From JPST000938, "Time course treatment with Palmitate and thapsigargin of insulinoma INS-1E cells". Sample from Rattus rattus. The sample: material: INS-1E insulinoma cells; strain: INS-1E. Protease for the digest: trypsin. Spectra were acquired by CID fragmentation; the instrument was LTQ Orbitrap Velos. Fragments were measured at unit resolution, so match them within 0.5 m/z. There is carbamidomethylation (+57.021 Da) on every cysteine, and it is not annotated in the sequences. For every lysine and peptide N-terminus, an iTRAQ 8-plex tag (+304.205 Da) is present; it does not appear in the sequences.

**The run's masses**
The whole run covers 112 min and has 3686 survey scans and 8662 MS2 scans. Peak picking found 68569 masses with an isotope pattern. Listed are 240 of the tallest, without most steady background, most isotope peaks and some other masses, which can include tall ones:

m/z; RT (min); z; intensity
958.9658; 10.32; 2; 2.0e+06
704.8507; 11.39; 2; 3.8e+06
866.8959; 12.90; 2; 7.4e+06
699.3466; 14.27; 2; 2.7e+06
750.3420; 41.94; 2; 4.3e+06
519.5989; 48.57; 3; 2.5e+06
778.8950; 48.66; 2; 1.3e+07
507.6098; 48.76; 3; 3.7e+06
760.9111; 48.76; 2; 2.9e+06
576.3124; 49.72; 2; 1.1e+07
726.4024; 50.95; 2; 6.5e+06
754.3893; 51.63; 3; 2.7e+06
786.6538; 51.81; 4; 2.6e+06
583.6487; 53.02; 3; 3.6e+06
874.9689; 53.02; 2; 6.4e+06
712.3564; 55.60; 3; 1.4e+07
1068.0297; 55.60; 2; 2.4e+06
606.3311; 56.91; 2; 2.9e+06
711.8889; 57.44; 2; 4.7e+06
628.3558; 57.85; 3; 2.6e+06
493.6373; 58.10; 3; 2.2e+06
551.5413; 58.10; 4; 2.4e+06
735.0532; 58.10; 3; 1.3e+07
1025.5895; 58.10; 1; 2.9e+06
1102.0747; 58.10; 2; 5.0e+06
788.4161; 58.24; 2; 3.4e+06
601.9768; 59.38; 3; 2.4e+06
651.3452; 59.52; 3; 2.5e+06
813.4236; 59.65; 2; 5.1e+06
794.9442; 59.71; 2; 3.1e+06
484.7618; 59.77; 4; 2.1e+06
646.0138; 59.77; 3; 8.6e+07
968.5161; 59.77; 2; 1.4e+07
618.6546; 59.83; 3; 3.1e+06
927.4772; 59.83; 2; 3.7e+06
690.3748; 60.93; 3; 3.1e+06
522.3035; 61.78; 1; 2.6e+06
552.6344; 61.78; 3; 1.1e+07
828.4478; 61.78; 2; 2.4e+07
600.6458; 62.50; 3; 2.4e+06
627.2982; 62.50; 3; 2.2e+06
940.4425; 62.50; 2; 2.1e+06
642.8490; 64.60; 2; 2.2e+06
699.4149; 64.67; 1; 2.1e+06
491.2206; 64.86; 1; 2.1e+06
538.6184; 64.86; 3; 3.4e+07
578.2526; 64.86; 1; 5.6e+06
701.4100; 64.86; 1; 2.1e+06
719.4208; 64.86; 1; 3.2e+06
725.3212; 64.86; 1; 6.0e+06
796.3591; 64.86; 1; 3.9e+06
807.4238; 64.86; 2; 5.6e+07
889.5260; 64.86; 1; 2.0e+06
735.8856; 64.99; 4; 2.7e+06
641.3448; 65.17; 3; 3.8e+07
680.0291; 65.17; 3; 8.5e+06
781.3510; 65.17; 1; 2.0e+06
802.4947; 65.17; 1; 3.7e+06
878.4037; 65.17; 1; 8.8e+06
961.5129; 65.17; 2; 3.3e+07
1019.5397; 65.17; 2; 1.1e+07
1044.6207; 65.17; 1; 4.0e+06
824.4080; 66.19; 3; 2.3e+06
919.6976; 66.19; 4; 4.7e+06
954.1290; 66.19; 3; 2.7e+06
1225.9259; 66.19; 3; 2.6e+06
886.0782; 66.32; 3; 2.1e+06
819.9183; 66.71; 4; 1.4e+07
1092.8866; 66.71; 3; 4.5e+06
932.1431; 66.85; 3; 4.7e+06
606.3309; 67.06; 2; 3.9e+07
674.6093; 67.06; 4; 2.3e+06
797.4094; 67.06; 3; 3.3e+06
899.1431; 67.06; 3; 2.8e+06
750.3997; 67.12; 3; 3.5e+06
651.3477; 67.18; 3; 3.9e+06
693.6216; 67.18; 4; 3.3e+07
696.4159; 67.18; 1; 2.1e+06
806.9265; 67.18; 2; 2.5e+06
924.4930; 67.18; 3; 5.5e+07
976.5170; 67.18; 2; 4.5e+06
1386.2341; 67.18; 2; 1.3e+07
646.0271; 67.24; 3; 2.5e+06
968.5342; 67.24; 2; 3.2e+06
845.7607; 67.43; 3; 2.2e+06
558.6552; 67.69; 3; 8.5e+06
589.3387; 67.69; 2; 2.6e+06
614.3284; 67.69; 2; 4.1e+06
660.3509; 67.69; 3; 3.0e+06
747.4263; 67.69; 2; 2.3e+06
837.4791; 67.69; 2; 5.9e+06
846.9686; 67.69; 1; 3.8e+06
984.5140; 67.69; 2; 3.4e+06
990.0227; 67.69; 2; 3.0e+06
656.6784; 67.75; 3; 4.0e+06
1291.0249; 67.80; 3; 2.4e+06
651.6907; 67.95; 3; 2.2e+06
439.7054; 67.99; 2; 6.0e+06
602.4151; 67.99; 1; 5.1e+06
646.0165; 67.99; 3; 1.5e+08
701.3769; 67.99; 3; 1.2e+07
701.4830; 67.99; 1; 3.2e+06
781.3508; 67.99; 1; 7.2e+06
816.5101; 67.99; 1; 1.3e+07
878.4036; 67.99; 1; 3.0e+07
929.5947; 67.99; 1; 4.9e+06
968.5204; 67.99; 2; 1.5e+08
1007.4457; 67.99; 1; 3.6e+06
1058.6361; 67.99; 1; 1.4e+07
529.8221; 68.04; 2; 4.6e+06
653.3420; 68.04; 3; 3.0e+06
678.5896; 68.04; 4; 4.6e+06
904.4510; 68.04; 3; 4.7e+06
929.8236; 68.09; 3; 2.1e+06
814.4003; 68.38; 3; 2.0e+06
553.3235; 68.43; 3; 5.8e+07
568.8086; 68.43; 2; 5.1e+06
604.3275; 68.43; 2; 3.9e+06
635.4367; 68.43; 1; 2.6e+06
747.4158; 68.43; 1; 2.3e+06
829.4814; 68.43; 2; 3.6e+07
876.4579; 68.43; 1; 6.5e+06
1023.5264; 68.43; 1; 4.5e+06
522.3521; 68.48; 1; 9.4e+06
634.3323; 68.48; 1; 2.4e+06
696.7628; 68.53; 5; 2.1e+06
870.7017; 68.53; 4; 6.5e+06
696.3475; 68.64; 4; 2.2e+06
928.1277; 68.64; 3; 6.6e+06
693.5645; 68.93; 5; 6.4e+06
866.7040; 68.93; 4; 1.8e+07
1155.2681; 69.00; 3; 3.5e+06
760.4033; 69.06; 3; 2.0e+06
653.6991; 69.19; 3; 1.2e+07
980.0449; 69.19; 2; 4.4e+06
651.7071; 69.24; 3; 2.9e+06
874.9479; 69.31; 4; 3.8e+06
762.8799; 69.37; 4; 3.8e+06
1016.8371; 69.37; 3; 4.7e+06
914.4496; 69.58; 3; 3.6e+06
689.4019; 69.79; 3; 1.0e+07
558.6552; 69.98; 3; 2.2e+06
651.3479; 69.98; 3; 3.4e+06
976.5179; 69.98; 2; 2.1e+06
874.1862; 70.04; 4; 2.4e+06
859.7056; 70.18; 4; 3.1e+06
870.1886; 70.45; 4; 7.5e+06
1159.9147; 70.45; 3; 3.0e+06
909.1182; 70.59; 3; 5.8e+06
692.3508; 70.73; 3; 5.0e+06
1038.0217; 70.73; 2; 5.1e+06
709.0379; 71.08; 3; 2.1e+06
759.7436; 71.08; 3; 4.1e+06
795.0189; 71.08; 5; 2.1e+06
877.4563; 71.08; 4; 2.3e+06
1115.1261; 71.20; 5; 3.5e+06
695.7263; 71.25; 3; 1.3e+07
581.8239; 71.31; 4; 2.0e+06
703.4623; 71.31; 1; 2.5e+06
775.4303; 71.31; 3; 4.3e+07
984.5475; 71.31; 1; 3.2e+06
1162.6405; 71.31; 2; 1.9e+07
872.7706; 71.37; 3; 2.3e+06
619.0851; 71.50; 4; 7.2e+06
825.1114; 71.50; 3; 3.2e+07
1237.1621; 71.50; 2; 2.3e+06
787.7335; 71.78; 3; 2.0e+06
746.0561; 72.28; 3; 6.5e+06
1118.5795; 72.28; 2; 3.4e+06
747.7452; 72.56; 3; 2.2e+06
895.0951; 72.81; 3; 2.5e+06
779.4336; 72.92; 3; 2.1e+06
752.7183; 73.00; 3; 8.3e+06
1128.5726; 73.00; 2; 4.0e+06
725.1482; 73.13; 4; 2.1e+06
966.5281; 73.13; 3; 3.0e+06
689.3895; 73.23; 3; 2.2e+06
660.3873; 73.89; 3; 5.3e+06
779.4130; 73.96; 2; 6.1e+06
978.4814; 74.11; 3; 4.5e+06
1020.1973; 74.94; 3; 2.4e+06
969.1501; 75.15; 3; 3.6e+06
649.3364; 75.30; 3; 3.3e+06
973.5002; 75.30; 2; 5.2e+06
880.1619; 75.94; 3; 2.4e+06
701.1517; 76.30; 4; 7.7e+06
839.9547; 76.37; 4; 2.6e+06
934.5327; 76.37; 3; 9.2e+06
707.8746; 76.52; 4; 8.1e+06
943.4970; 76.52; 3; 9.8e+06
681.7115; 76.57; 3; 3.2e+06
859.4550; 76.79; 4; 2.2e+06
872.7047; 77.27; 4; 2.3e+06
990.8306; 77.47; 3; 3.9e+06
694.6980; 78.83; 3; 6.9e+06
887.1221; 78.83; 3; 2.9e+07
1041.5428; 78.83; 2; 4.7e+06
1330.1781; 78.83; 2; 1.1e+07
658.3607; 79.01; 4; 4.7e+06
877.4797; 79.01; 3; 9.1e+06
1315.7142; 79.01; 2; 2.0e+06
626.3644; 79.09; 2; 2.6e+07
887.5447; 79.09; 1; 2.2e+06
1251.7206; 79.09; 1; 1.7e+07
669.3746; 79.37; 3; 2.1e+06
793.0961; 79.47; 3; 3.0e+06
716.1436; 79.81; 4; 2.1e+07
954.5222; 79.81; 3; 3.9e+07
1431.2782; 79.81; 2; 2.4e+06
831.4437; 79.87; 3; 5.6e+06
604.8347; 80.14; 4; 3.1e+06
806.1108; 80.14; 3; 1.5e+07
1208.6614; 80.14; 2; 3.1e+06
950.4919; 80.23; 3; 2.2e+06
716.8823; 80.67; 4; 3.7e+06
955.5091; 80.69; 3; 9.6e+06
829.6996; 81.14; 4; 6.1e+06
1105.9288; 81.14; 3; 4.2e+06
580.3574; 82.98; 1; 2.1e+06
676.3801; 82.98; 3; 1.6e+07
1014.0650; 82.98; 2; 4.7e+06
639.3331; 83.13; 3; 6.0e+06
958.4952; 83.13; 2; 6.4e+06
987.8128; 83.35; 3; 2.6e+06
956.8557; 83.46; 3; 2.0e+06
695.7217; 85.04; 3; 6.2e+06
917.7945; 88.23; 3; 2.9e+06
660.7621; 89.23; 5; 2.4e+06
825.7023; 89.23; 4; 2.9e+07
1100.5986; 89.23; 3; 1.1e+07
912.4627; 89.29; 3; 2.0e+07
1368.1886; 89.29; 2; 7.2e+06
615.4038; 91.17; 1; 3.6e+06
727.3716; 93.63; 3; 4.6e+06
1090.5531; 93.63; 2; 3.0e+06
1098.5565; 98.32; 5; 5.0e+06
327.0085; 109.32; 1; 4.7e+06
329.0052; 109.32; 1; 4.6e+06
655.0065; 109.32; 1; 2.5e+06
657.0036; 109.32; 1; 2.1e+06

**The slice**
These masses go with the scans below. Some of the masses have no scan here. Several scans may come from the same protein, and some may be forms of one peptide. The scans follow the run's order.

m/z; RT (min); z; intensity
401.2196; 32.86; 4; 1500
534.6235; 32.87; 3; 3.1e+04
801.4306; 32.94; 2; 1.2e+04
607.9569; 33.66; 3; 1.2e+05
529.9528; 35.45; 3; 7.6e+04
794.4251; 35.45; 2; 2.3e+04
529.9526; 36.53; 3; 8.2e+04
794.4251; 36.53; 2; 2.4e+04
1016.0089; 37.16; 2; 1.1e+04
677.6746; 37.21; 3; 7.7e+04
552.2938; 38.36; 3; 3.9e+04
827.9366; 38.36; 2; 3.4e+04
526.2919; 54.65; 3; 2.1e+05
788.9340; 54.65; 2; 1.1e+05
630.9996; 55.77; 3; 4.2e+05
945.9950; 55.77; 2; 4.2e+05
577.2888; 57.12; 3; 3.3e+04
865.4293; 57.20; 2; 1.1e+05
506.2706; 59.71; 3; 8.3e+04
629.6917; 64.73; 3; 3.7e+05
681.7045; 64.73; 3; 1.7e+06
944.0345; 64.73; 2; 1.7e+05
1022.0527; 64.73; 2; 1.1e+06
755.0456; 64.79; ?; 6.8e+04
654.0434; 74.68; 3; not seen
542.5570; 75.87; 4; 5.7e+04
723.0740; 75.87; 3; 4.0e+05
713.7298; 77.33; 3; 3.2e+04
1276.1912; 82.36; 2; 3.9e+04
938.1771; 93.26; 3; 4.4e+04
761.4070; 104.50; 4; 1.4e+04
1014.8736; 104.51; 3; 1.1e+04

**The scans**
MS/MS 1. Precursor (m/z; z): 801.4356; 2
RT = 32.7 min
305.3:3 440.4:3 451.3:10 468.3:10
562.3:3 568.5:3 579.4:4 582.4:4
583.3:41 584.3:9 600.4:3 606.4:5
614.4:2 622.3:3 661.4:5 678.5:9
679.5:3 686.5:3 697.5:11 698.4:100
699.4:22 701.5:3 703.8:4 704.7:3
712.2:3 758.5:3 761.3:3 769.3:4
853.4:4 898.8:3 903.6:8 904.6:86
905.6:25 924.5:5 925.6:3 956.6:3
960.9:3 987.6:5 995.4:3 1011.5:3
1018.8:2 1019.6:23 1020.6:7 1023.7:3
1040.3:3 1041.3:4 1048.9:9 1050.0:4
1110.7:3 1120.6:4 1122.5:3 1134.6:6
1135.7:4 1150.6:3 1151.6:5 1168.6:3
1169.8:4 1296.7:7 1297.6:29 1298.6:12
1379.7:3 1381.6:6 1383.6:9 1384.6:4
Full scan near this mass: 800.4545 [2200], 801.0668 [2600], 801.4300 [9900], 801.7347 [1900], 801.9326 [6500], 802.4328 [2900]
Shortlist:
1. YDDPEVQK 99%
Protein: Stress-70 protein, mitochondrial (Hspa9, P48721, Rattus norvegicus)
Identified fragments: 440.4 (a(1)), 451.3 (y(1)), 468.3 (b(1)), 562.3 (y(2)-17), 579.4 (y(2)), 583.3 (b(2)), 584.3 (b(2)+i), 661.4 (y(3)-17), 678.5 (y(3)), 679.5 (y(3)+i), 698.4 (b(3)), 699.4 (b(3)+i), 904.6 (y(5)), 905.6 (y(5)+i), 924.5 (b(5)), 925.6 (b(5)+i), 1019.6 (y(6)), 1020.6 (y(6)+i), 1023.7 (b(6)), 1151.6 (b(7))

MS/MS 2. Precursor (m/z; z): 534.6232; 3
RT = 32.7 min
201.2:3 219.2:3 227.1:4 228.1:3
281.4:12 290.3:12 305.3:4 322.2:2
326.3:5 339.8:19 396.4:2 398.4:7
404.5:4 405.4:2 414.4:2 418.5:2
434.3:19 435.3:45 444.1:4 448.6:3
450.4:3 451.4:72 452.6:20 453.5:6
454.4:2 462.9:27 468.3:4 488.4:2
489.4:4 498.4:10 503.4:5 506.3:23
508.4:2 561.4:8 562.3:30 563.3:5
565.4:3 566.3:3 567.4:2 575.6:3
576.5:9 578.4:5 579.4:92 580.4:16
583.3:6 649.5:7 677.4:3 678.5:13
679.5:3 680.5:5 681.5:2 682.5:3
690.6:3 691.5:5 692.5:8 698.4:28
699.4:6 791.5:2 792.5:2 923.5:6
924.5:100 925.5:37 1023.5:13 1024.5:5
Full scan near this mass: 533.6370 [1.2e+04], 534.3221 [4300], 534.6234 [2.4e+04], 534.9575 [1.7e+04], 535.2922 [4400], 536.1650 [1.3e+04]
Same neutral mass as scan 1, at another charge and at about the same time. Shared peaks include scan 1's b(1), b(2), b(3), b(5), b(6), y(1), y(2) and y(3).
Shortlist:
1. YDDPEVQK 99%
Protein: Stress-70 protein, mitochondrial (Hspa9, P48721, Rattus norvegicus)
Identified fragments: 290.3 (y(2)(2+)), 339.8 (y(3)(2+)), 404.5 (y(4)(2+)), 434.3 (y(1)-17), 451.4 (y(1)), 462.9 (b(5)(2+)), 468.3 (b(1)), 561.4 (y(2)-18), 562.3 (y(2)-17), 563.3 (y(2)-17+i), 565.4 (b(2)-18), 576.5 (b(7)(2+)), 579.4 (y(2)), 580.4 (y(2)+i), 583.3 (b(2)), 678.5 (y(3)), 679.5 (y(3)+i), 698.4 (b(3)), 699.4 (b(3)+i), 924.5 (b(5)), 925.5 (b(5)+i), 1023.5 (b(6)), 1024.5 (b(6)+i)

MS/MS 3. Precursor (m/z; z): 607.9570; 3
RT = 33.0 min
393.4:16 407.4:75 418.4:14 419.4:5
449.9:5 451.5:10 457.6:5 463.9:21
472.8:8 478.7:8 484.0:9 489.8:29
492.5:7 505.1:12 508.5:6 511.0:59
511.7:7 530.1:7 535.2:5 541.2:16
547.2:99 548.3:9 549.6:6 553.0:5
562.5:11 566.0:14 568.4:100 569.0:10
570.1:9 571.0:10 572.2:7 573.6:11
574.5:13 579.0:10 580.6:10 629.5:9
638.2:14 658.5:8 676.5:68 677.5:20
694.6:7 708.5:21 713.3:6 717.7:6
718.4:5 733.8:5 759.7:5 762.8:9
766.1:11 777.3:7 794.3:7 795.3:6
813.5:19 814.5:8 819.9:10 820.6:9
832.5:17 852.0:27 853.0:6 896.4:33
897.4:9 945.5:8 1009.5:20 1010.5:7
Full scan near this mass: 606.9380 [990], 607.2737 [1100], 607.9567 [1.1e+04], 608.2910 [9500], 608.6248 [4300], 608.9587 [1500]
Shortlist:
1. LEEHLGRM[+15.9949]EN[+0.9840]GDT 75%
Protein: Coronin (Coro1b, G3V940, Rattus norvegicus), if the peptide is right
Identified fragments: 407.4 (b(4)(2+)), 418.4 (b(1)), 419.4 (b(1)+i), 463.9 (b(5)(2+)), 492.5 (b(6)(2+)), 511.0 (b(10)(3+)), 568.4 (b(12)(3+)), 638.2 (y(11)(2+)), 658.5 (b(3)-18), 676.5 (b(3)), 677.5 (b(3)+i), 708.5 (b(9)(2+)), 766.1 (b(10)(2+)), 813.5 (b(4)), 814.5 (b(4)+i), 852.0 (b(12)(2+)), 896.4 (y(8)), 897.4 (y(8)+i), 1009.5 (y(9)), 1010.5 (y(9)+i)

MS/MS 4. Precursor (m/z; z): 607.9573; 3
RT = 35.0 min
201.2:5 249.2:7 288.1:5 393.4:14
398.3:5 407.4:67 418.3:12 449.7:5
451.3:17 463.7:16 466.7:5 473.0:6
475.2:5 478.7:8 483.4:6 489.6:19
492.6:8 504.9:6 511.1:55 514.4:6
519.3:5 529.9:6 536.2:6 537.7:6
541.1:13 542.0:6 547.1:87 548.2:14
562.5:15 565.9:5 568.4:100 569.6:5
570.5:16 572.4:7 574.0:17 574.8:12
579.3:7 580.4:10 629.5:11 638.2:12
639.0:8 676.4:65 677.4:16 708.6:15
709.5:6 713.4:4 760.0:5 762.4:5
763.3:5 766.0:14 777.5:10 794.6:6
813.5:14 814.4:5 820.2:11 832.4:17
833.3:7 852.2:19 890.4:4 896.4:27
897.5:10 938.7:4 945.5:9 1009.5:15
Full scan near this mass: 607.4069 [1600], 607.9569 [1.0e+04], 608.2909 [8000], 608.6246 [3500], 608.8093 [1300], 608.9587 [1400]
Shortlist:
1. LEEHLGRM[+15.9949]EN[+0.9840]GDT 75%
Protein: Coronin (Coro1b, G3V940, Rattus norvegicus), if the peptide is right
Identified fragments: 407.4 (b(4)(2+)), 418.3 (b(1)), 492.6 (b(6)(2+)), 511.1 (b(10)(3+)), 536.2 (y(5)), 568.4 (b(12)(3+)), 570.5 (b(7)(2+)), 574.0 (y(10)(2+)), 629.5 (y(11)-18(2+)), 638.2 (y(11)(2+)), 676.4 (b(3)), 677.4 (b(3)+i), 708.6 (b(9)(2+)), 766.0 (b(10)(2+)), 794.6 (b(11)(2+)), 813.5 (b(4)), 814.4 (b(4)+i), 852.2 (b(12)(2+)), 896.4 (y(8)), 897.5 (y(8)+i), 1009.5 (y(9))

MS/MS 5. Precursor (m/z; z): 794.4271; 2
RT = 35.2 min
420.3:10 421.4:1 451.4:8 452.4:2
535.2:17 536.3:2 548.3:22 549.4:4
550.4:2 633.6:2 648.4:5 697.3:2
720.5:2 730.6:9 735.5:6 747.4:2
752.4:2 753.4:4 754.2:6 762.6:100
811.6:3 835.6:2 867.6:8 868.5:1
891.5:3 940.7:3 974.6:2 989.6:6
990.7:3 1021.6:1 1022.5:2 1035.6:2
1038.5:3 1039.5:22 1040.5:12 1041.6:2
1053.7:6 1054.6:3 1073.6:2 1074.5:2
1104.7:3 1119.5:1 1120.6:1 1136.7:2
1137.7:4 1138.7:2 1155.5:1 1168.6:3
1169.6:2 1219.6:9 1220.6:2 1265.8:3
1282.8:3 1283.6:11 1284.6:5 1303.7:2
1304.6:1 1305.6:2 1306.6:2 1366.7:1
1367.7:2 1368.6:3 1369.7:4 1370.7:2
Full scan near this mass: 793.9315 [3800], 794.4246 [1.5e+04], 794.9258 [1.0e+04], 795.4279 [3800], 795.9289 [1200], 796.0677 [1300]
Shortlist:
1. DDIENM[+15.9949]VK 99%
Protein: Stress-70 protein, mitochondrial (Hspa9, P48721, Rattus norvegicus)
Identified fragments: 420.3 (b(1)), 421.4 (b(1)+i), 451.4 (y(1)), 452.4 (y(1)+i), 535.2 (b(2)), 536.3 (b(2)+i), 550.4 (y(2)), 648.4 (b(3)), 697.3 (y(3)), 811.6 (y(4)), 891.5 (b(5)), 940.7 (y(5)), 1038.5 (b(6)), 1053.7 (y(6)), 1054.6 (y(6)+i), 1137.7 (b(7)), 1138.7 (b(7)+i), 1168.6 (y(7)), 1169.6 (y(7)+i)

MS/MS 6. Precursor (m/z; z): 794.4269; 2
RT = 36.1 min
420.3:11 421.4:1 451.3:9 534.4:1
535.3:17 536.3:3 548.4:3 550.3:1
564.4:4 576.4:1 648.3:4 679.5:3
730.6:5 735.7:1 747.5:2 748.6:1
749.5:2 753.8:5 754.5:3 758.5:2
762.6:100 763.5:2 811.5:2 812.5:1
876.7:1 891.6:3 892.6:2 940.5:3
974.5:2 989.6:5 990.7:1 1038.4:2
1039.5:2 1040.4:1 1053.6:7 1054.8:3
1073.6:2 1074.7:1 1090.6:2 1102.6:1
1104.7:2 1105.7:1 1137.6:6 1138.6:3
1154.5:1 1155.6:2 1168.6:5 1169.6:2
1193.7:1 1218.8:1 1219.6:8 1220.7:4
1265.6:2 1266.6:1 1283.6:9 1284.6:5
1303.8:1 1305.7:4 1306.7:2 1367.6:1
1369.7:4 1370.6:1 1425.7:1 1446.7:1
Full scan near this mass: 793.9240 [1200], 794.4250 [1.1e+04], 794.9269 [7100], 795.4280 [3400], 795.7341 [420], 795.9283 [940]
The same precursor as scan 5. Shared peaks include scan 5's b(5), b(6), b(7), y(1), y(4), y(5), y(6) and y(7).
Shortlist:
1. DDIENM[+15.9949]VK 99%
Protein: Stress-70 protein, mitochondrial (Hspa9, P48721, Rattus norvegicus)
Identified fragments: 420.3 (b(1)), 421.4 (b(1)+i), 451.3 (y(1)), 535.3 (b(2)), 536.3 (b(2)+i), 648.3 (b(3)), 679.5 (y(3)-18), 811.5 (y(4)), 812.5 (y(4)+i), 891.6 (b(5)), 892.6 (b(5)+i), 940.5 (y(5)), 1038.4 (b(6)), 1039.5 (b(6)+i), 1053.6 (y(6)), 1054.8 (y(6)+i), 1137.6 (b(7)), 1138.6 (b(7)+i), 1168.6 (y(7)), 1169.6 (y(7)+i)

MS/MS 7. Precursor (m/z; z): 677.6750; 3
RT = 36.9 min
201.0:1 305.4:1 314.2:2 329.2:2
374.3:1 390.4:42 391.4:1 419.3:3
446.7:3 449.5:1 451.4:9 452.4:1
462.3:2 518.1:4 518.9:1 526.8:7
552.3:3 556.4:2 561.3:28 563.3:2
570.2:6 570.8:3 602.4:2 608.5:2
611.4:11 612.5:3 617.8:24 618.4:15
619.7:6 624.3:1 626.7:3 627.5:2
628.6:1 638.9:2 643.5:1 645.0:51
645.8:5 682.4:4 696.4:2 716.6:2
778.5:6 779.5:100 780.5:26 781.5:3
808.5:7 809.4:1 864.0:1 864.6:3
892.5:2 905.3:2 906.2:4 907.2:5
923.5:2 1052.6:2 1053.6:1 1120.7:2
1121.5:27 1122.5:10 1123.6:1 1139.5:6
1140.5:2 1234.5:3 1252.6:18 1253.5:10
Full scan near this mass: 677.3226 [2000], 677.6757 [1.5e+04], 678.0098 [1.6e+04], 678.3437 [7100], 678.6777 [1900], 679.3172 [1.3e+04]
Shortlist:
1. SSEAEDESLPACK 99%
Protein: Ribonuclease P/MRP subunit p30 (Rpp30, A0A8I6AG83, Rattus norvegicus)
Identified fragments: 390.4 (y(4)(2+)), 446.7 (y(5)(2+)), 451.4 (y(1)), 452.4 (y(1)+i), 526.8 (b(7)(2+)), 561.3 (b(8)-18(2+)), 611.4 (y(2)), 617.8 (b(9)-18(2+)), 682.4 (y(3)), 779.5 (y(4)), 808.5 (b(5)), 809.4 (b(5)+i), 923.5 (b(6)), 1052.6 (b(7)), 1053.6 (b(7)+i), 1121.5 (b(8)-18), 1122.5 (b(8)-18+i), 1139.5 (b(8)), 1140.5 (b(8)+i), 1234.5 (b(9)-18), 1252.6 (b(9)), 1253.5 (b(9)+i)

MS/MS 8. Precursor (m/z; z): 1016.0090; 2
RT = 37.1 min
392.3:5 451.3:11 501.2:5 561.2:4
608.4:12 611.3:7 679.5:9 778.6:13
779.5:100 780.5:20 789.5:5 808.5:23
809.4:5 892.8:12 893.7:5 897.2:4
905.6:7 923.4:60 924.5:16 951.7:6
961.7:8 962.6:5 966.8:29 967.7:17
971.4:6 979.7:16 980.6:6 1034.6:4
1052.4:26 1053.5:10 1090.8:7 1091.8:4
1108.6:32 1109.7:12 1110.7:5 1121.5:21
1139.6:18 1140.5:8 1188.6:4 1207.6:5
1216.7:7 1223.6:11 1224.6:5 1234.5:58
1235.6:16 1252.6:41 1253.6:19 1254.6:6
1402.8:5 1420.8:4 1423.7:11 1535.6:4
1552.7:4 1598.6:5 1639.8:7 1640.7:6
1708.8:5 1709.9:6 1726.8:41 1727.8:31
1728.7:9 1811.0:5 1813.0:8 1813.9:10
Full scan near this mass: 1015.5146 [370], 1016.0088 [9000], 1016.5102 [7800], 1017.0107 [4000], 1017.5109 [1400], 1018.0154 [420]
Same neutral mass as scan 7, in a different charge state and at about the same time. Shared peaks include scan 7's b(5), b(6), b(7), b(8), b(9), y(2) and y(4).
Shortlist:
1. SSEAEDESLPACK 99%
Protein: Ribonuclease P/MRP subunit p30 (Rpp30, A0A8I6AG83, Rattus norvegicus)
Identified fragments: 392.3 (b(1)), 451.3 (y(1) or a(2)), 608.4 (b(3)), 611.3 (y(2)), 679.5 (b(4)), 779.5 (y(4)), 780.5 (y(4)+i), 808.5 (b(5)), 809.4 (b(5)+i), 892.8 (y(5)), 893.7 (y(5)+i), 923.4 (b(6)), 924.5 (b(6)+i), 961.7 (y(6)-18), 979.7 (y(6)), 980.6 (y(6)+i), 1034.6 (b(7)-18), 1052.4 (b(7)), 1053.5 (b(7)+i), 1090.8 (y(7)-18), 1091.8 (y(7)-18+i), 1108.6 (y(7)), 1109.7 (y(7)+i), 1121.5 (b(8)-18), 1139.6 (b(8)), 1140.5 (b(8)+i), 1223.6 (y(8)), 1234.5 (b(9)-18), 1235.6 (b(9)-18+i), 1252.6 (b(9)), 1253.6 (b(9)+i), 1402.8 (b(11)-18), 1420.8 (b(11)), 1423.7 (y(10)), 1639.8 (y(12)), 1640.7 (y(12)+i)

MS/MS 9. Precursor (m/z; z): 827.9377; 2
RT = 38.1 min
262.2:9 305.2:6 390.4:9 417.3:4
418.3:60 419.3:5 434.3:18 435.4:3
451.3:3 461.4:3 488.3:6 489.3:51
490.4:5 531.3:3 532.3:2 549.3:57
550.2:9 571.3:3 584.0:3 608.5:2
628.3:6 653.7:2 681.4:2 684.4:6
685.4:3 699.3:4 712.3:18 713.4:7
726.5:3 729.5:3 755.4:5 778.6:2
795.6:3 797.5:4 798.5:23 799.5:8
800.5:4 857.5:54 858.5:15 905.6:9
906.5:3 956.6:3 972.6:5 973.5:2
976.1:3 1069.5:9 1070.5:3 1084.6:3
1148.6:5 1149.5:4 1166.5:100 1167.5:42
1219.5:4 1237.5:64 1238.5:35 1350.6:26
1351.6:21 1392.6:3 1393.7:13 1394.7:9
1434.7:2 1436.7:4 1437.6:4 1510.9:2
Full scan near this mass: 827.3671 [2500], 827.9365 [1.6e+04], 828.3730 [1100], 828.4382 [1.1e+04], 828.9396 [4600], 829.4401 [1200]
Shortlist:
1. IAPPDGTAGPPDSR 99%
Protein: HECT domain E3 ubiquitin protein ligase 4 (Hectd4, A0A8I5ZZM0, Rattus norvegicus)
Identified fragments: 262.2 (y(2)), 390.4 (a(1)), 418.3 (b(1)), 419.3 (b(1)+i), 461.4 (a(2)), 489.3 (b(2)), 490.4 (b(2)+i), 571.3 (y(5)), 628.3 (y(6)), 681.4 (y(7)-18), 699.3 (y(7)), 798.5 (b(5)), 799.5 (b(5)+i), 857.5 (y(9)), 858.5 (y(9)+i), 956.6 (b(7)), 972.6 (y(10)), 973.5 (y(10)+i), 1069.5 (y(11)), 1070.5 (y(11)+i), 1084.6 (b(9)), 1148.6 (y(12)-18), 1166.5 (y(12)), 1167.5 (y(12)+i), 1219.5 (y(13)-18), 1237.5 (y(13)), 1238.5 (y(13)+i), 1393.7 (b(12)), 1394.7 (b(12)+i)

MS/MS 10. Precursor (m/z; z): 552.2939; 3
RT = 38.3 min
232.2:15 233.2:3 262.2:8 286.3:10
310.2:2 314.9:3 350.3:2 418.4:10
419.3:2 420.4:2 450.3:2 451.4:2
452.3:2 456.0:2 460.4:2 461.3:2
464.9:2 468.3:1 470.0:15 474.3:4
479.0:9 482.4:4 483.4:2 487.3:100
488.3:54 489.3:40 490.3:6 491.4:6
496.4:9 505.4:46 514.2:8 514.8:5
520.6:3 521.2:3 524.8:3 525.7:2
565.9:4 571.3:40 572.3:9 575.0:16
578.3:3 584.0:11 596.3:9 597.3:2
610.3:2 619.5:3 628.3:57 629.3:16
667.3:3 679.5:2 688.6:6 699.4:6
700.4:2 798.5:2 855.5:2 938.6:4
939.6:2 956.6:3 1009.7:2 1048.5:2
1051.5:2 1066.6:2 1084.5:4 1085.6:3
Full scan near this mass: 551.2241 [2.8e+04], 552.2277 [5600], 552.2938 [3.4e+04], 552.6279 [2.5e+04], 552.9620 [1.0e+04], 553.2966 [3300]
The same neutral mass as scan 9, in a different charge state and at about the same time. The peaks in common include that scan's b(1), b(5), b(7), b(9), y(2), y(5), y(6) and y(7).
Shortlist:
1. IAPPDGTAGPPDSR 99%
Protein: HECT domain E3 ubiquitin protein ligase 4 (Hectd4, A0A8I5ZZM0, Rattus norvegicus)
Identified fragments: 262.2 (y(2)), 286.3 (y(5)(2+)), 314.9 (y(6)(2+)), 350.3 (y(7)(2+)), 418.4 (b(1)), 419.3 (b(1)+i), 470.0 (b(7)-18(2+)), 474.3 (y(4)), 479.0 (b(7)(2+)), 505.4 (b(8)-18(2+)), 514.2 (b(8)(2+)), 571.3 (y(5)), 572.3 (y(5)+i), 575.0 (y(12)-18(2+)), 584.0 (y(12)(2+)), 619.5 (y(13)(2+)), 628.3 (y(6)), 629.3 (y(6)+i), 699.4 (y(7)), 700.4 (y(7)+i), 798.5 (b(5)), 855.5 (b(6)), 938.6 (b(7)-18), 939.6 (b(7)-18+i), 956.6 (b(7)), 1084.5 (b(9)), 1085.6 (b(9)+i)

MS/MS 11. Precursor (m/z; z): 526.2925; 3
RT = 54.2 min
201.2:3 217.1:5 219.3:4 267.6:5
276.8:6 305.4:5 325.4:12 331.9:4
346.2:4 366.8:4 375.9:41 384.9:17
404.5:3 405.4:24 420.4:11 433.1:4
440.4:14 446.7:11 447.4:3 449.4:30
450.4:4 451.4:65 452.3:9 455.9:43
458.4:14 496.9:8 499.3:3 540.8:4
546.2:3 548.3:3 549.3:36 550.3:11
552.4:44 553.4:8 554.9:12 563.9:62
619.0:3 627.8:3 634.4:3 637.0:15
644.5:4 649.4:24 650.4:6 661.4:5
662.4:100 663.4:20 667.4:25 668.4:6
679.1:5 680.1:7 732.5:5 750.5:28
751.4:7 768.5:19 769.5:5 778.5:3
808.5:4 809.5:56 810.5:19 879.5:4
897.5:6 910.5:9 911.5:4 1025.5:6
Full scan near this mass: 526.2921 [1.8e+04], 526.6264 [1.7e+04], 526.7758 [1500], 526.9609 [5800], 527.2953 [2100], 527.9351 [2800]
Shortlist:
1. DELFTDTK 99%
Protein: Carnitine O-palmitoyltransferase 2, mitochondrial (Cpt2, P18886, Rattus norvegicus)
Identified fragments: 276.8 (y(2)(2+)), 375.9 (y(4)-18(2+)), 384.9 (y(4)(2+)), 405.4 (b(4)(2+)), 420.4 (b(1)), 446.7 (b(5)-18(2+)), 449.4 (y(5)-18(2+)), 451.4 (y(1)), 452.3 (y(1)+i), 455.9 (b(5)(2+)), 458.4 (y(5)(2+)), 549.3 (b(2)), 550.3 (b(2)+i), 552.4 (y(2)), 553.4 (y(2)+i), 554.9 (b(7)-18(2+)), 563.9 (b(7)(2+)), 634.4 (a(3)), 644.5 (b(3)-18), 649.4 (y(3)-18), 662.4 (b(3)), 663.4 (b(3)+i), 667.4 (y(3)), 668.4 (y(3)+i), 750.5 (y(4)-18), 768.5 (y(4)), 769.5 (y(4)+i), 809.5 (b(4)), 810.5 (b(4)+i), 897.5 (y(5)-18), 910.5 (b(5)), 911.5 (b(5)+i), 1025.5 (b(6))

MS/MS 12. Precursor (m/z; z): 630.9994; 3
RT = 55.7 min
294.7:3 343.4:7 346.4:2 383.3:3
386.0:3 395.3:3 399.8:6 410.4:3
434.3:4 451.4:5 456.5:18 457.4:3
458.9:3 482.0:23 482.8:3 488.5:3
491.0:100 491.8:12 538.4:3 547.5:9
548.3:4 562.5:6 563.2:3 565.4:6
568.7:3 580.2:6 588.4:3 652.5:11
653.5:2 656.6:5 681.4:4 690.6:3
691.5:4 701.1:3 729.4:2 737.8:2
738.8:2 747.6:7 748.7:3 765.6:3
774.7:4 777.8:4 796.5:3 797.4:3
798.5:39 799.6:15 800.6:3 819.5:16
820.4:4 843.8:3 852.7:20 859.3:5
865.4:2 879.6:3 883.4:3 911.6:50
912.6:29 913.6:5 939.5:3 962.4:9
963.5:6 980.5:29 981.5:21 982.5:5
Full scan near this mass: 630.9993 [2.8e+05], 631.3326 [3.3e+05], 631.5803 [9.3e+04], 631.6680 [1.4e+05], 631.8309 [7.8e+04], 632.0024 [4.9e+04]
Shortlist:
1. DAPPLLPSDTGQGYR 99%
Protein: DNA methyltransferase 1-associated protein 1 (Dmap1, F7FQE3, Rattus norvegicus)
Identified fragments: 395.3 (y(3)), 456.5 (b(6)(2+)), 482.0 (y(9)-18(2+)), 491.0 (y(9)(2+)), 547.5 (y(10)(2+)), 588.4 (b(3)), 652.5 (y(12)(2+)), 681.4 (y(6)), 796.5 (y(7)), 798.5 (b(5)), 799.6 (b(5)+i), 883.4 (y(8)), 911.6 (b(6)), 912.6 (b(6)+i), 962.4 (y(9)-18), 980.5 (y(9)), 981.5 (y(9)+i)

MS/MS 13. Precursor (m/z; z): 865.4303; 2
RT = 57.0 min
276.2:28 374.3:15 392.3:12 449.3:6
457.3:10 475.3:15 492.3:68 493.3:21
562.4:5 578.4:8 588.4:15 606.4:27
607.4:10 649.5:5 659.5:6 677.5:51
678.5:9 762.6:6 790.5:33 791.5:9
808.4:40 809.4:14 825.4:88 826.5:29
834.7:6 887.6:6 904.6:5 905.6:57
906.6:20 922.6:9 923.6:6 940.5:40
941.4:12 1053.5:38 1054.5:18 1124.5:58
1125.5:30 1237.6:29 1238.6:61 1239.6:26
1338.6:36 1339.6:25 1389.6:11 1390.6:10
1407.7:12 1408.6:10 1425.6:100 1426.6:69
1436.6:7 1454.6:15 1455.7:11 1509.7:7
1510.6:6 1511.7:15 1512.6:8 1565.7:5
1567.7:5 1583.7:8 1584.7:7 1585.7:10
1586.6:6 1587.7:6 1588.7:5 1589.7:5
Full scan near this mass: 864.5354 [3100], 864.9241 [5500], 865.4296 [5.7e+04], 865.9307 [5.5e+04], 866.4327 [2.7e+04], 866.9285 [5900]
Shortlist:
1. STLAIDW[+31.9898]DSETR 90%
Protein: Ubiquitin carboxyl-terminal hydrolase 4 (Usp4, B2GUZ1, Rattus norvegicus)
Identified fragments: 276.2 (y(2)), 392.3 (b(1)), 475.3 (b(2)-18), 492.3 (y(4)), 493.3 (b(2)), 578.4 (a(3)), 588.4 (b(3)-18), 606.4 (b(3)), 649.5 (a(4)), 659.5 (b(4)-18), 677.5 (b(4)), 678.5 (b(4)+i), 762.6 (a(5)), 790.5 (b(5)), 791.5 (b(5)+i), 825.4 (y(6)), 826.5 (y(6)+i), 887.6 (b(6)-18), 905.6 (b(6)), 906.6 (b(6)+i), 940.5 (y(7)), 941.4 (y(7)+i), 1053.5 (y(8)), 1054.5 (y(8)+i), 1124.5 (y(9)), 1125.5 (y(9)+i), 1237.6 (y(10)), 1238.6 (b(8)), 1239.6 (b(8)+i), 1338.6 (y(11)), 1339.6 (y(11)+i), 1436.6 (b(10)-18), 1454.6 (b(10)), 1455.7 (b(10)+i)

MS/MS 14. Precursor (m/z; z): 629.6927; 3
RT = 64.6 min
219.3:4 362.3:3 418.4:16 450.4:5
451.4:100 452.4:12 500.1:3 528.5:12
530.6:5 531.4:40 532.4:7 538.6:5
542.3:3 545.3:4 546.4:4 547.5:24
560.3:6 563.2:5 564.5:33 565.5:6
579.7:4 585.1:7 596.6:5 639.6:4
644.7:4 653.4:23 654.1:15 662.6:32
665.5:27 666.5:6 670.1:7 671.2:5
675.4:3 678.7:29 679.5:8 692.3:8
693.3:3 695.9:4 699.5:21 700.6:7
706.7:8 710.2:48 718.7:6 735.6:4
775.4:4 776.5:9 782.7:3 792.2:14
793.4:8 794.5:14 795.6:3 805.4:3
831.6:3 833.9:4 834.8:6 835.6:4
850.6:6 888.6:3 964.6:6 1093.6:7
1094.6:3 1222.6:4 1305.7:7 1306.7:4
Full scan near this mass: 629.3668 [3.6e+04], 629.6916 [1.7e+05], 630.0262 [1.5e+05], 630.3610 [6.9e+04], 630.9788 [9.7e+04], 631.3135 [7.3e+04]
Shortlist:
1. LIFDGNEETLK 99%
Protein: Carnitine O-palmitoyltransferase 2, mitochondrial (Cpt2, P18886, Rattus norvegicus)
Identified fragments: 418.4 (b(1)), 451.4 (y(1)), 452.4 (y(1)+i), 531.4 (b(2)), 532.4 (b(2)+i), 546.4 (y(2)-18), 547.5 (b(7)(2+) or y(2)-17), 564.5 (y(2)), 565.5 (y(2)+i), 653.4 (b(9)-18(2+)), 662.6 (b(9)(2+)), 665.5 (y(3)), 666.5 (y(3)+i), 678.7 (b(3) or y(9)(2+)), 710.2 (b(10)-18(2+)), 735.6 (y(10)(2+)), 776.5 (y(4)-18), 793.4 (b(4)), 794.5 (y(4)), 795.6 (y(4)+i), 850.6 (b(5)), 964.6 (b(6)), 1093.6 (b(7)), 1222.6 (b(8)), 1305.7 (b(9)-18)

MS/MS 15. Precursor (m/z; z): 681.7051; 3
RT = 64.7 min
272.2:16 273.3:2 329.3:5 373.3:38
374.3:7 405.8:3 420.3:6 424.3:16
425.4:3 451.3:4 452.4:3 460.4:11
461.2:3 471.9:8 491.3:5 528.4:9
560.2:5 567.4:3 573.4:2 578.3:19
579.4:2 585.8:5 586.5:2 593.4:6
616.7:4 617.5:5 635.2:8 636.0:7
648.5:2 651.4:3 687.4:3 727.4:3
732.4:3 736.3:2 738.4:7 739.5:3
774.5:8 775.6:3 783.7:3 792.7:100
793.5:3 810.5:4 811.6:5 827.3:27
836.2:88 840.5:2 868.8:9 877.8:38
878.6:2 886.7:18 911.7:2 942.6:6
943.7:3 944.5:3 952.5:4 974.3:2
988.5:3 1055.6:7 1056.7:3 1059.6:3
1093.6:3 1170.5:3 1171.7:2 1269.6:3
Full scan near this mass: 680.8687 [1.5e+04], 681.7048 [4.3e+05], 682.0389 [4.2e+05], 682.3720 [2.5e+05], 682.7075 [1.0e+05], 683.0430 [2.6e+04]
Shortlist:
1. DASPGPLIDVSNISTPR 99%
Protein: Exocyst complex component 4 (Exoc4, Q62824, Rattus norvegicus)
Identified fragments: 272.2 (y(2)), 373.3 (y(3)), 374.3 (y(3)+i), 420.3 (b(1)), 460.4 (y(4)), 461.2 (y(4)+i), 491.3 (b(2)), 528.4 (b(8)(2+)), 573.4 (y(5)), 578.3 (b(3)), 579.4 (b(3)+i), 635.2 (b(10)(2+)), 687.4 (y(6)), 732.4 (b(5)), 774.5 (y(7)), 775.6 (y(7)+i), 792.7 (b(13)(2+)), 811.6 (b(6)-18), 827.3 (b(14)-18(2+)), 836.2 (b(14)(2+)), 877.8 (b(15)-18(2+)), 886.7 (b(15)(2+)), 942.6 (b(7)), 943.7 (b(7)+i), 988.5 (y(9)), 1055.6 (b(8)), 1056.7 (b(8)+i)

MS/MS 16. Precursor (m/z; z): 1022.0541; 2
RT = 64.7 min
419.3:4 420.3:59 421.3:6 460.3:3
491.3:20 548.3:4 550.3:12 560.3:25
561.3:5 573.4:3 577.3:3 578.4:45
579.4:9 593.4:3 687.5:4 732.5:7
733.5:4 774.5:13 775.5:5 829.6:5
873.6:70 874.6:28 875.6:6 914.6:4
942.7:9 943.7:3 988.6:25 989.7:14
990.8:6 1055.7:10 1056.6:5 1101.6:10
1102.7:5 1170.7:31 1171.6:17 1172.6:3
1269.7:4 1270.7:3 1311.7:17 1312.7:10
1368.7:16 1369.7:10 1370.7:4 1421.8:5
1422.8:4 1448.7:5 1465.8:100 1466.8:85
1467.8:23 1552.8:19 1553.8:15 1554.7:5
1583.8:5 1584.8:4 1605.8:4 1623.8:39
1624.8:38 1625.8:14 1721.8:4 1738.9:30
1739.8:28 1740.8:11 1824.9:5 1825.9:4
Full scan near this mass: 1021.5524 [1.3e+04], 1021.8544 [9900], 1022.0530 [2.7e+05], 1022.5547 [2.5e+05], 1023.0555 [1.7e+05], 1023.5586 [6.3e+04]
Same neutral mass as scan 15, at another charge and at about the same time. Recurring here: that scan's b(5), b(7), b(8), y(4), y(5), y(6), y(7) and y(9).
Shortlist:
1. DASPGPLIDVSNISTPR 99%
Protein: Exocyst complex component 4 (Exoc4, Q62824, Rattus norvegicus)
Identified fragments: 420.3 (b(1)), 421.3 (b(1)+i), 460.3 (y(4)), 491.3 (b(2)), 550.3 (a(3)), 560.3 (b(3)-18), 561.3 (b(3)-18+i), 573.4 (y(5)), 578.4 (b(3)), 579.4 (b(3)+i), 687.5 (y(6)), 732.5 (b(5)), 774.5 (y(7)), 775.5 (y(7)+i), 829.6 (b(6)), 873.6 (y(8)), 874.6 (y(8)+i), 914.6 (a(7)), 942.7 (b(7)), 943.7 (b(7)+i), 988.6 (y(9)), 989.7 (y(9)+i), 1055.7 (b(8)), 1056.6 (b(8)+i), 1101.6 (y(10)), 1102.7 (y(10)+i), 1170.7 (b(9)), 1171.6 (b(9)+i), 1269.7 (b(10)), 1270.7 (b(10)+i), 1311.7 (y(12)), 1312.7 (y(12)+i), 1368.7 (y(13)), 1369.7 (y(13)+i), 1448.7 (y(14)-17), 1465.8 (y(14)), 1466.8 (y(14)+i), 1552.8 (y(15)), 1553.8 (y(15)+i), 1583.8 (b(13)), 1584.8 (b(13)+i), 1605.8 (y(16)-18), 1623.8 (y(16)), 1624.8 (y(16)+i)

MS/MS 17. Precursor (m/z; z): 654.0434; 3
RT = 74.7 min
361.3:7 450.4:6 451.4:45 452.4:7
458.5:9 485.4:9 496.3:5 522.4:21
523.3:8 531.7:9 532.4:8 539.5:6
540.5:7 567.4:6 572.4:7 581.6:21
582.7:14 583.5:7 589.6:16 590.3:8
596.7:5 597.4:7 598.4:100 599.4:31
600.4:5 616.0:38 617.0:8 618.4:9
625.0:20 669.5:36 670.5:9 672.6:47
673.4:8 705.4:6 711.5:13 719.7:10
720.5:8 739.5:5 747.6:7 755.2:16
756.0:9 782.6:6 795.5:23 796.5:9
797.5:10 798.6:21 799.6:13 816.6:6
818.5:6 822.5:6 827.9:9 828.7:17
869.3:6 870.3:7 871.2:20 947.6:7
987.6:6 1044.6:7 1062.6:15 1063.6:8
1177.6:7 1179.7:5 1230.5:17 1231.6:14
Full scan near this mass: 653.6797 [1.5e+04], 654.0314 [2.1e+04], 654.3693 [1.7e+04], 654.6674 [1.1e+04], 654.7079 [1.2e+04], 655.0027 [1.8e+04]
Shortlist:
1. VTELERGNSAFK at M+1 30%
Identified fragments: 451.4 (y(1)), 452.4 (y(1)+i), 598.4 (y(2)), 599.4 (y(2)+i), 669.5 (y(3)), 670.5 (y(3)+i), 672.6 (b(10)-18(2+)), 739.5 (y(4)-17), 747.6 (b(4)), 755.2 (b(11)(2+))

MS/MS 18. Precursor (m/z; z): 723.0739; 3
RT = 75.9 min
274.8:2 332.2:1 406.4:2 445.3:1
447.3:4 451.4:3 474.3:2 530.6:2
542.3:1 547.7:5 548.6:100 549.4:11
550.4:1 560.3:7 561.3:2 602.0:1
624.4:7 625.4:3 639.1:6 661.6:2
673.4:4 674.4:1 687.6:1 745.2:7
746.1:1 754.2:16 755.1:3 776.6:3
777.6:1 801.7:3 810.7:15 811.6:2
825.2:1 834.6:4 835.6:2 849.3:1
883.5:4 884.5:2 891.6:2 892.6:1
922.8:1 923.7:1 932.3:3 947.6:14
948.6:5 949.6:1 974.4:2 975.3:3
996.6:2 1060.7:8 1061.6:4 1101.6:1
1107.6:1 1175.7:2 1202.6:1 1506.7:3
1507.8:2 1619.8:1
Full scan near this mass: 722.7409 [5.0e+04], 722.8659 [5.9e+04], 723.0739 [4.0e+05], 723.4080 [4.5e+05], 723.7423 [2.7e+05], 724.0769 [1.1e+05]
Shortlist:
1. TW[+31.9898]PLILDTDDLPK 90%
Protein: Disco-interacting protein 2 homolog C (Dip2c, D3ZZB0, Rattus norvegicus)
Identified fragments: 274.8 (y(2)(2+)), 451.4 (y(1)), 548.6 (y(2)), 549.4 (y(2)+i), 624.4 (b(2)), 625.4 (b(2)+i), 639.1 (b(8)(2+)), 661.6 (y(3)), 745.2 (b(10)-18(2+)), 754.2 (b(10)(2+)), 776.6 (y(4)), 777.6 (y(4)+i), 801.7 (b(11)-18(2+)), 810.7 (b(11)(2+)), 834.6 (b(4)), 835.6 (b(4)+i), 891.6 (y(5)), 892.6 (y(5)+i), 947.6 (b(5)), 948.6 (b(5)+i), 1060.7 (b(6)), 1061.6 (b(6)+i), 1107.6 (y(7)), 1506.7 (b(10)), 1507.8 (b(10)+i)

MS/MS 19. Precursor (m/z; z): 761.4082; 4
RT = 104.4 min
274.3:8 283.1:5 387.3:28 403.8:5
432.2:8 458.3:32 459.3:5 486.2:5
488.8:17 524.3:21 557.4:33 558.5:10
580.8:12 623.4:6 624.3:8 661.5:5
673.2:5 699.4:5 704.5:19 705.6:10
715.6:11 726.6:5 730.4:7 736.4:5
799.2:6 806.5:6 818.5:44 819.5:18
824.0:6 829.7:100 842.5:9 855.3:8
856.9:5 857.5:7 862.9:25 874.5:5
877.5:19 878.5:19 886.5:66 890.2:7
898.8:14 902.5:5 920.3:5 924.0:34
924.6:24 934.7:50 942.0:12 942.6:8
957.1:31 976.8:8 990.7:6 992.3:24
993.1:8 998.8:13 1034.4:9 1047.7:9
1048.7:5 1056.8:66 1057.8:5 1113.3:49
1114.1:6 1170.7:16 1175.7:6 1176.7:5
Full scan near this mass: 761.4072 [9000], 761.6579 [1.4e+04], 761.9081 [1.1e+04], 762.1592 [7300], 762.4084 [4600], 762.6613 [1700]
Shortlist:
1. DDEAAAVALSSLVHALDELNM[+15.9949]VAIVR 99%
Protein: X-ray repair cross complementing 5 (Xrcc5, A0ABK0LB79, Rattus norvegicus)
Identified fragments: 274.3 (y(2)), 387.3 (y(3)), 458.3 (y(4)), 459.3 (y(4)+i), 488.8 (b(7)(2+)), 524.3 (b(8)(2+)), 557.4 (y(5)), 558.5 (y(5)+i), 580.8 (b(9)(2+)), 624.3 (b(10)(2+)), 704.5 (y(6)), 705.6 (y(6)+i), 806.5 (b(5)), 818.5 (y(7)), 819.5 (y(7)+i), 842.5 (b(14)(2+)), 855.3 (y(15)(2+)), 877.5 (b(6)), 898.8 (y(16)(2+)), 934.7 (b(16)(2+)), 942.0 (y(17)(2+)), 992.3 (b(17)(2+)), 998.8 (y(18)(2+)), 1034.4 (y(19)(2+)), 1047.7 (b(18)-18(2+) or b(8)), 1056.8 (b(18)(2+)), 1113.3 (b(19)(2+)), 1175.7 (y(10)), 1176.7 (y(10)+i)

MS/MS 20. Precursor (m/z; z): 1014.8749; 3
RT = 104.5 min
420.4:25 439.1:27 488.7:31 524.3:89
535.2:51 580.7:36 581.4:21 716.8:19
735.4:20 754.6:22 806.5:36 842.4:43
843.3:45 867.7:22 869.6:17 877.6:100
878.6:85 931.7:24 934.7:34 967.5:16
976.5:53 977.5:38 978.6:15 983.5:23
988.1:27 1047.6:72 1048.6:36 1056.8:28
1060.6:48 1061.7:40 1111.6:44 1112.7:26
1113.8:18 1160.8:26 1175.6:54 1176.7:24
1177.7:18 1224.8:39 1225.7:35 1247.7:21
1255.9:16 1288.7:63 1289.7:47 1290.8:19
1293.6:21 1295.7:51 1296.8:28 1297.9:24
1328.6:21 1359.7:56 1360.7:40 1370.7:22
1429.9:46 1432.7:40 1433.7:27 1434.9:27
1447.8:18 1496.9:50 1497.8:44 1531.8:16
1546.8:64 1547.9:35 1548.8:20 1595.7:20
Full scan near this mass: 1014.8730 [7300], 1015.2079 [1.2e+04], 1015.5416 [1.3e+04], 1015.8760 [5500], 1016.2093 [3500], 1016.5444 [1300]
Same neutral mass as scan 19, in a different charge state and at about the same time. The peaks in common include scan 19's b(5), b(14)(2+), b(16)(2+), b(18)(2+) and y(10).
Shortlist:
1. DDEAAAVALSSLVHALDELNM[+15.9949]VAIVR 99%
Protein: X-ray repair cross complementing 5 (Xrcc5, A0ABK0LB79, Rattus norvegicus)
Identified fragments: 535.2 (b(2)), 735.4 (b(4)), 806.5 (b(5)), 842.4 (b(14)(2+)), 931.7 (y(8)), 934.7 (b(16)(2+)), 976.5 (b(7)), 977.5 (b(7)+i), 983.5 (b(17)-18(2+) or b(17)-17(2+)), 1047.6 (b(8)), 1048.6 (b(8)+i), 1056.8 (b(18)(2+)), 1060.6 (y(9)), 1061.7 (y(9)+i), 1175.6 (y(10)), 1176.7 (y(10)+i), 1247.7 (b(10)), 1288.7 (y(11)), 1289.7 (y(11)+i), 1293.6 (b(22)(2+)), 1328.6 (b(23)(2+)), 1359.7 (y(12)), 1360.7 (y(12)+i), 1447.8 (b(12)), 1496.9 (y(13)), 1497.8 (y(13)+i), 1546.8 (b(13)), 1547.9 (b(13)+i), 1595.7 (y(14))

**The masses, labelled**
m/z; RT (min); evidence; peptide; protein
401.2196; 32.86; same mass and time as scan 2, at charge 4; YDDPEVQK; Hspa9
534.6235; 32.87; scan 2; YDDPEVQK; Hspa9
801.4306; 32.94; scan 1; YDDPEVQK; Hspa9
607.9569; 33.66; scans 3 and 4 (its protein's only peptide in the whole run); LEEHLGRM[+15.9949]EN[+0.9840]GDT (uncertain); Coro1b, if the peptide is right (rests on one peptide)
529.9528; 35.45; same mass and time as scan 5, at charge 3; DDIENM[+15.9949]VK; Hspa9
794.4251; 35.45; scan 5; DDIENM[+15.9949]VK; Hspa9
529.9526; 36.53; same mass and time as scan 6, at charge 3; DDIENM[+15.9949]VK; Hspa9
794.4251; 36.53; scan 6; DDIENM[+15.9949]VK; Hspa9
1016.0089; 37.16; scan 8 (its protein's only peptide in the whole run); SSEAEDESLPACK; Rpp30 (rests on one peptide)
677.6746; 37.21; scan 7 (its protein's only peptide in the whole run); SSEAEDESLPACK; Rpp30 (rests on one peptide)
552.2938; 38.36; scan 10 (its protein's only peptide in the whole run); IAPPDGTAGPPDSR; Hectd4 (rests on one peptide)
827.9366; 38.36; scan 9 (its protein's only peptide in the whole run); IAPPDGTAGPPDSR; Hectd4 (rests on one peptide)
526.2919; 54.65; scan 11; DELFTDTK; Cpt2
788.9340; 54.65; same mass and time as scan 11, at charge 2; DELFTDTK; Cpt2
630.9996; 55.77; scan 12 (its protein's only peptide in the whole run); DAPPLLPSDTGQGYR; Dmap1 (rests on one peptide)
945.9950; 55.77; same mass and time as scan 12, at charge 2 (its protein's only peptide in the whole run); DAPPLLPSDTGQGYR; Dmap1 (rests on one peptide)
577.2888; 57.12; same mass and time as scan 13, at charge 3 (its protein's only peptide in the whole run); STLAIDW[+31.9898]DSETR; Usp4 (rests on one peptide)
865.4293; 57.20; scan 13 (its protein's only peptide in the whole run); STLAIDW[+31.9898]DSETR; Usp4 (rests on one peptide)
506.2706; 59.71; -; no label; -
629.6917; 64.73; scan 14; LIFDGNEETLK; Cpt2
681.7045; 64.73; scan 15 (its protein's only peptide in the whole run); DASPGPLIDVSNISTPR; Exoc4 (rests on one peptide)
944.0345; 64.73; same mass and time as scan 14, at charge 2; LIFDGNEETLK; Cpt2
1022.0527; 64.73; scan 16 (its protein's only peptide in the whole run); DASPGPLIDVSNISTPR; Exoc4 (rests on one peptide)
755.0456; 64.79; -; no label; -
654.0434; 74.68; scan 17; VTELERGNSAFK at M+1 (only a guess); -
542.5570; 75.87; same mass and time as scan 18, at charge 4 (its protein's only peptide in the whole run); TW[+31.9898]PLILDTDDLPK; Dip2c (rests on one peptide)
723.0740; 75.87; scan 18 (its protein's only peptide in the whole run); TW[+31.9898]PLILDTDDLPK; Dip2c (rests on one peptide)
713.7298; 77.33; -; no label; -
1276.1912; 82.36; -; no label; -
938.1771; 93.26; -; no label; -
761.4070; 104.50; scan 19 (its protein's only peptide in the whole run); DDEAAAVALSSLVHALDELNM[+15.9949]VAIVR; Xrcc5 (rests on one peptide)
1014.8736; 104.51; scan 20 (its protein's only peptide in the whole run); DDEAAAVALSSLVHALDELNM[+15.9949]VAIVR; Xrcc5 (rests on one peptide)

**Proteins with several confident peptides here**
- Scans 1, 2, 5 and 6: 2 peptides of Stress-70 protein, mitochondrial (Hspa9, P48721, Rattus norvegicus). These scans cover residues 128-135 and 556-563 of its 679 residues.
- Scans 11 and 14: 2 peptides of Carnitine O-palmitoyltransferase 2, mitochondrial (Cpt2, P18886, Rattus norvegicus). These scans cover residues 232-239 and 306-316 of its 658 residues.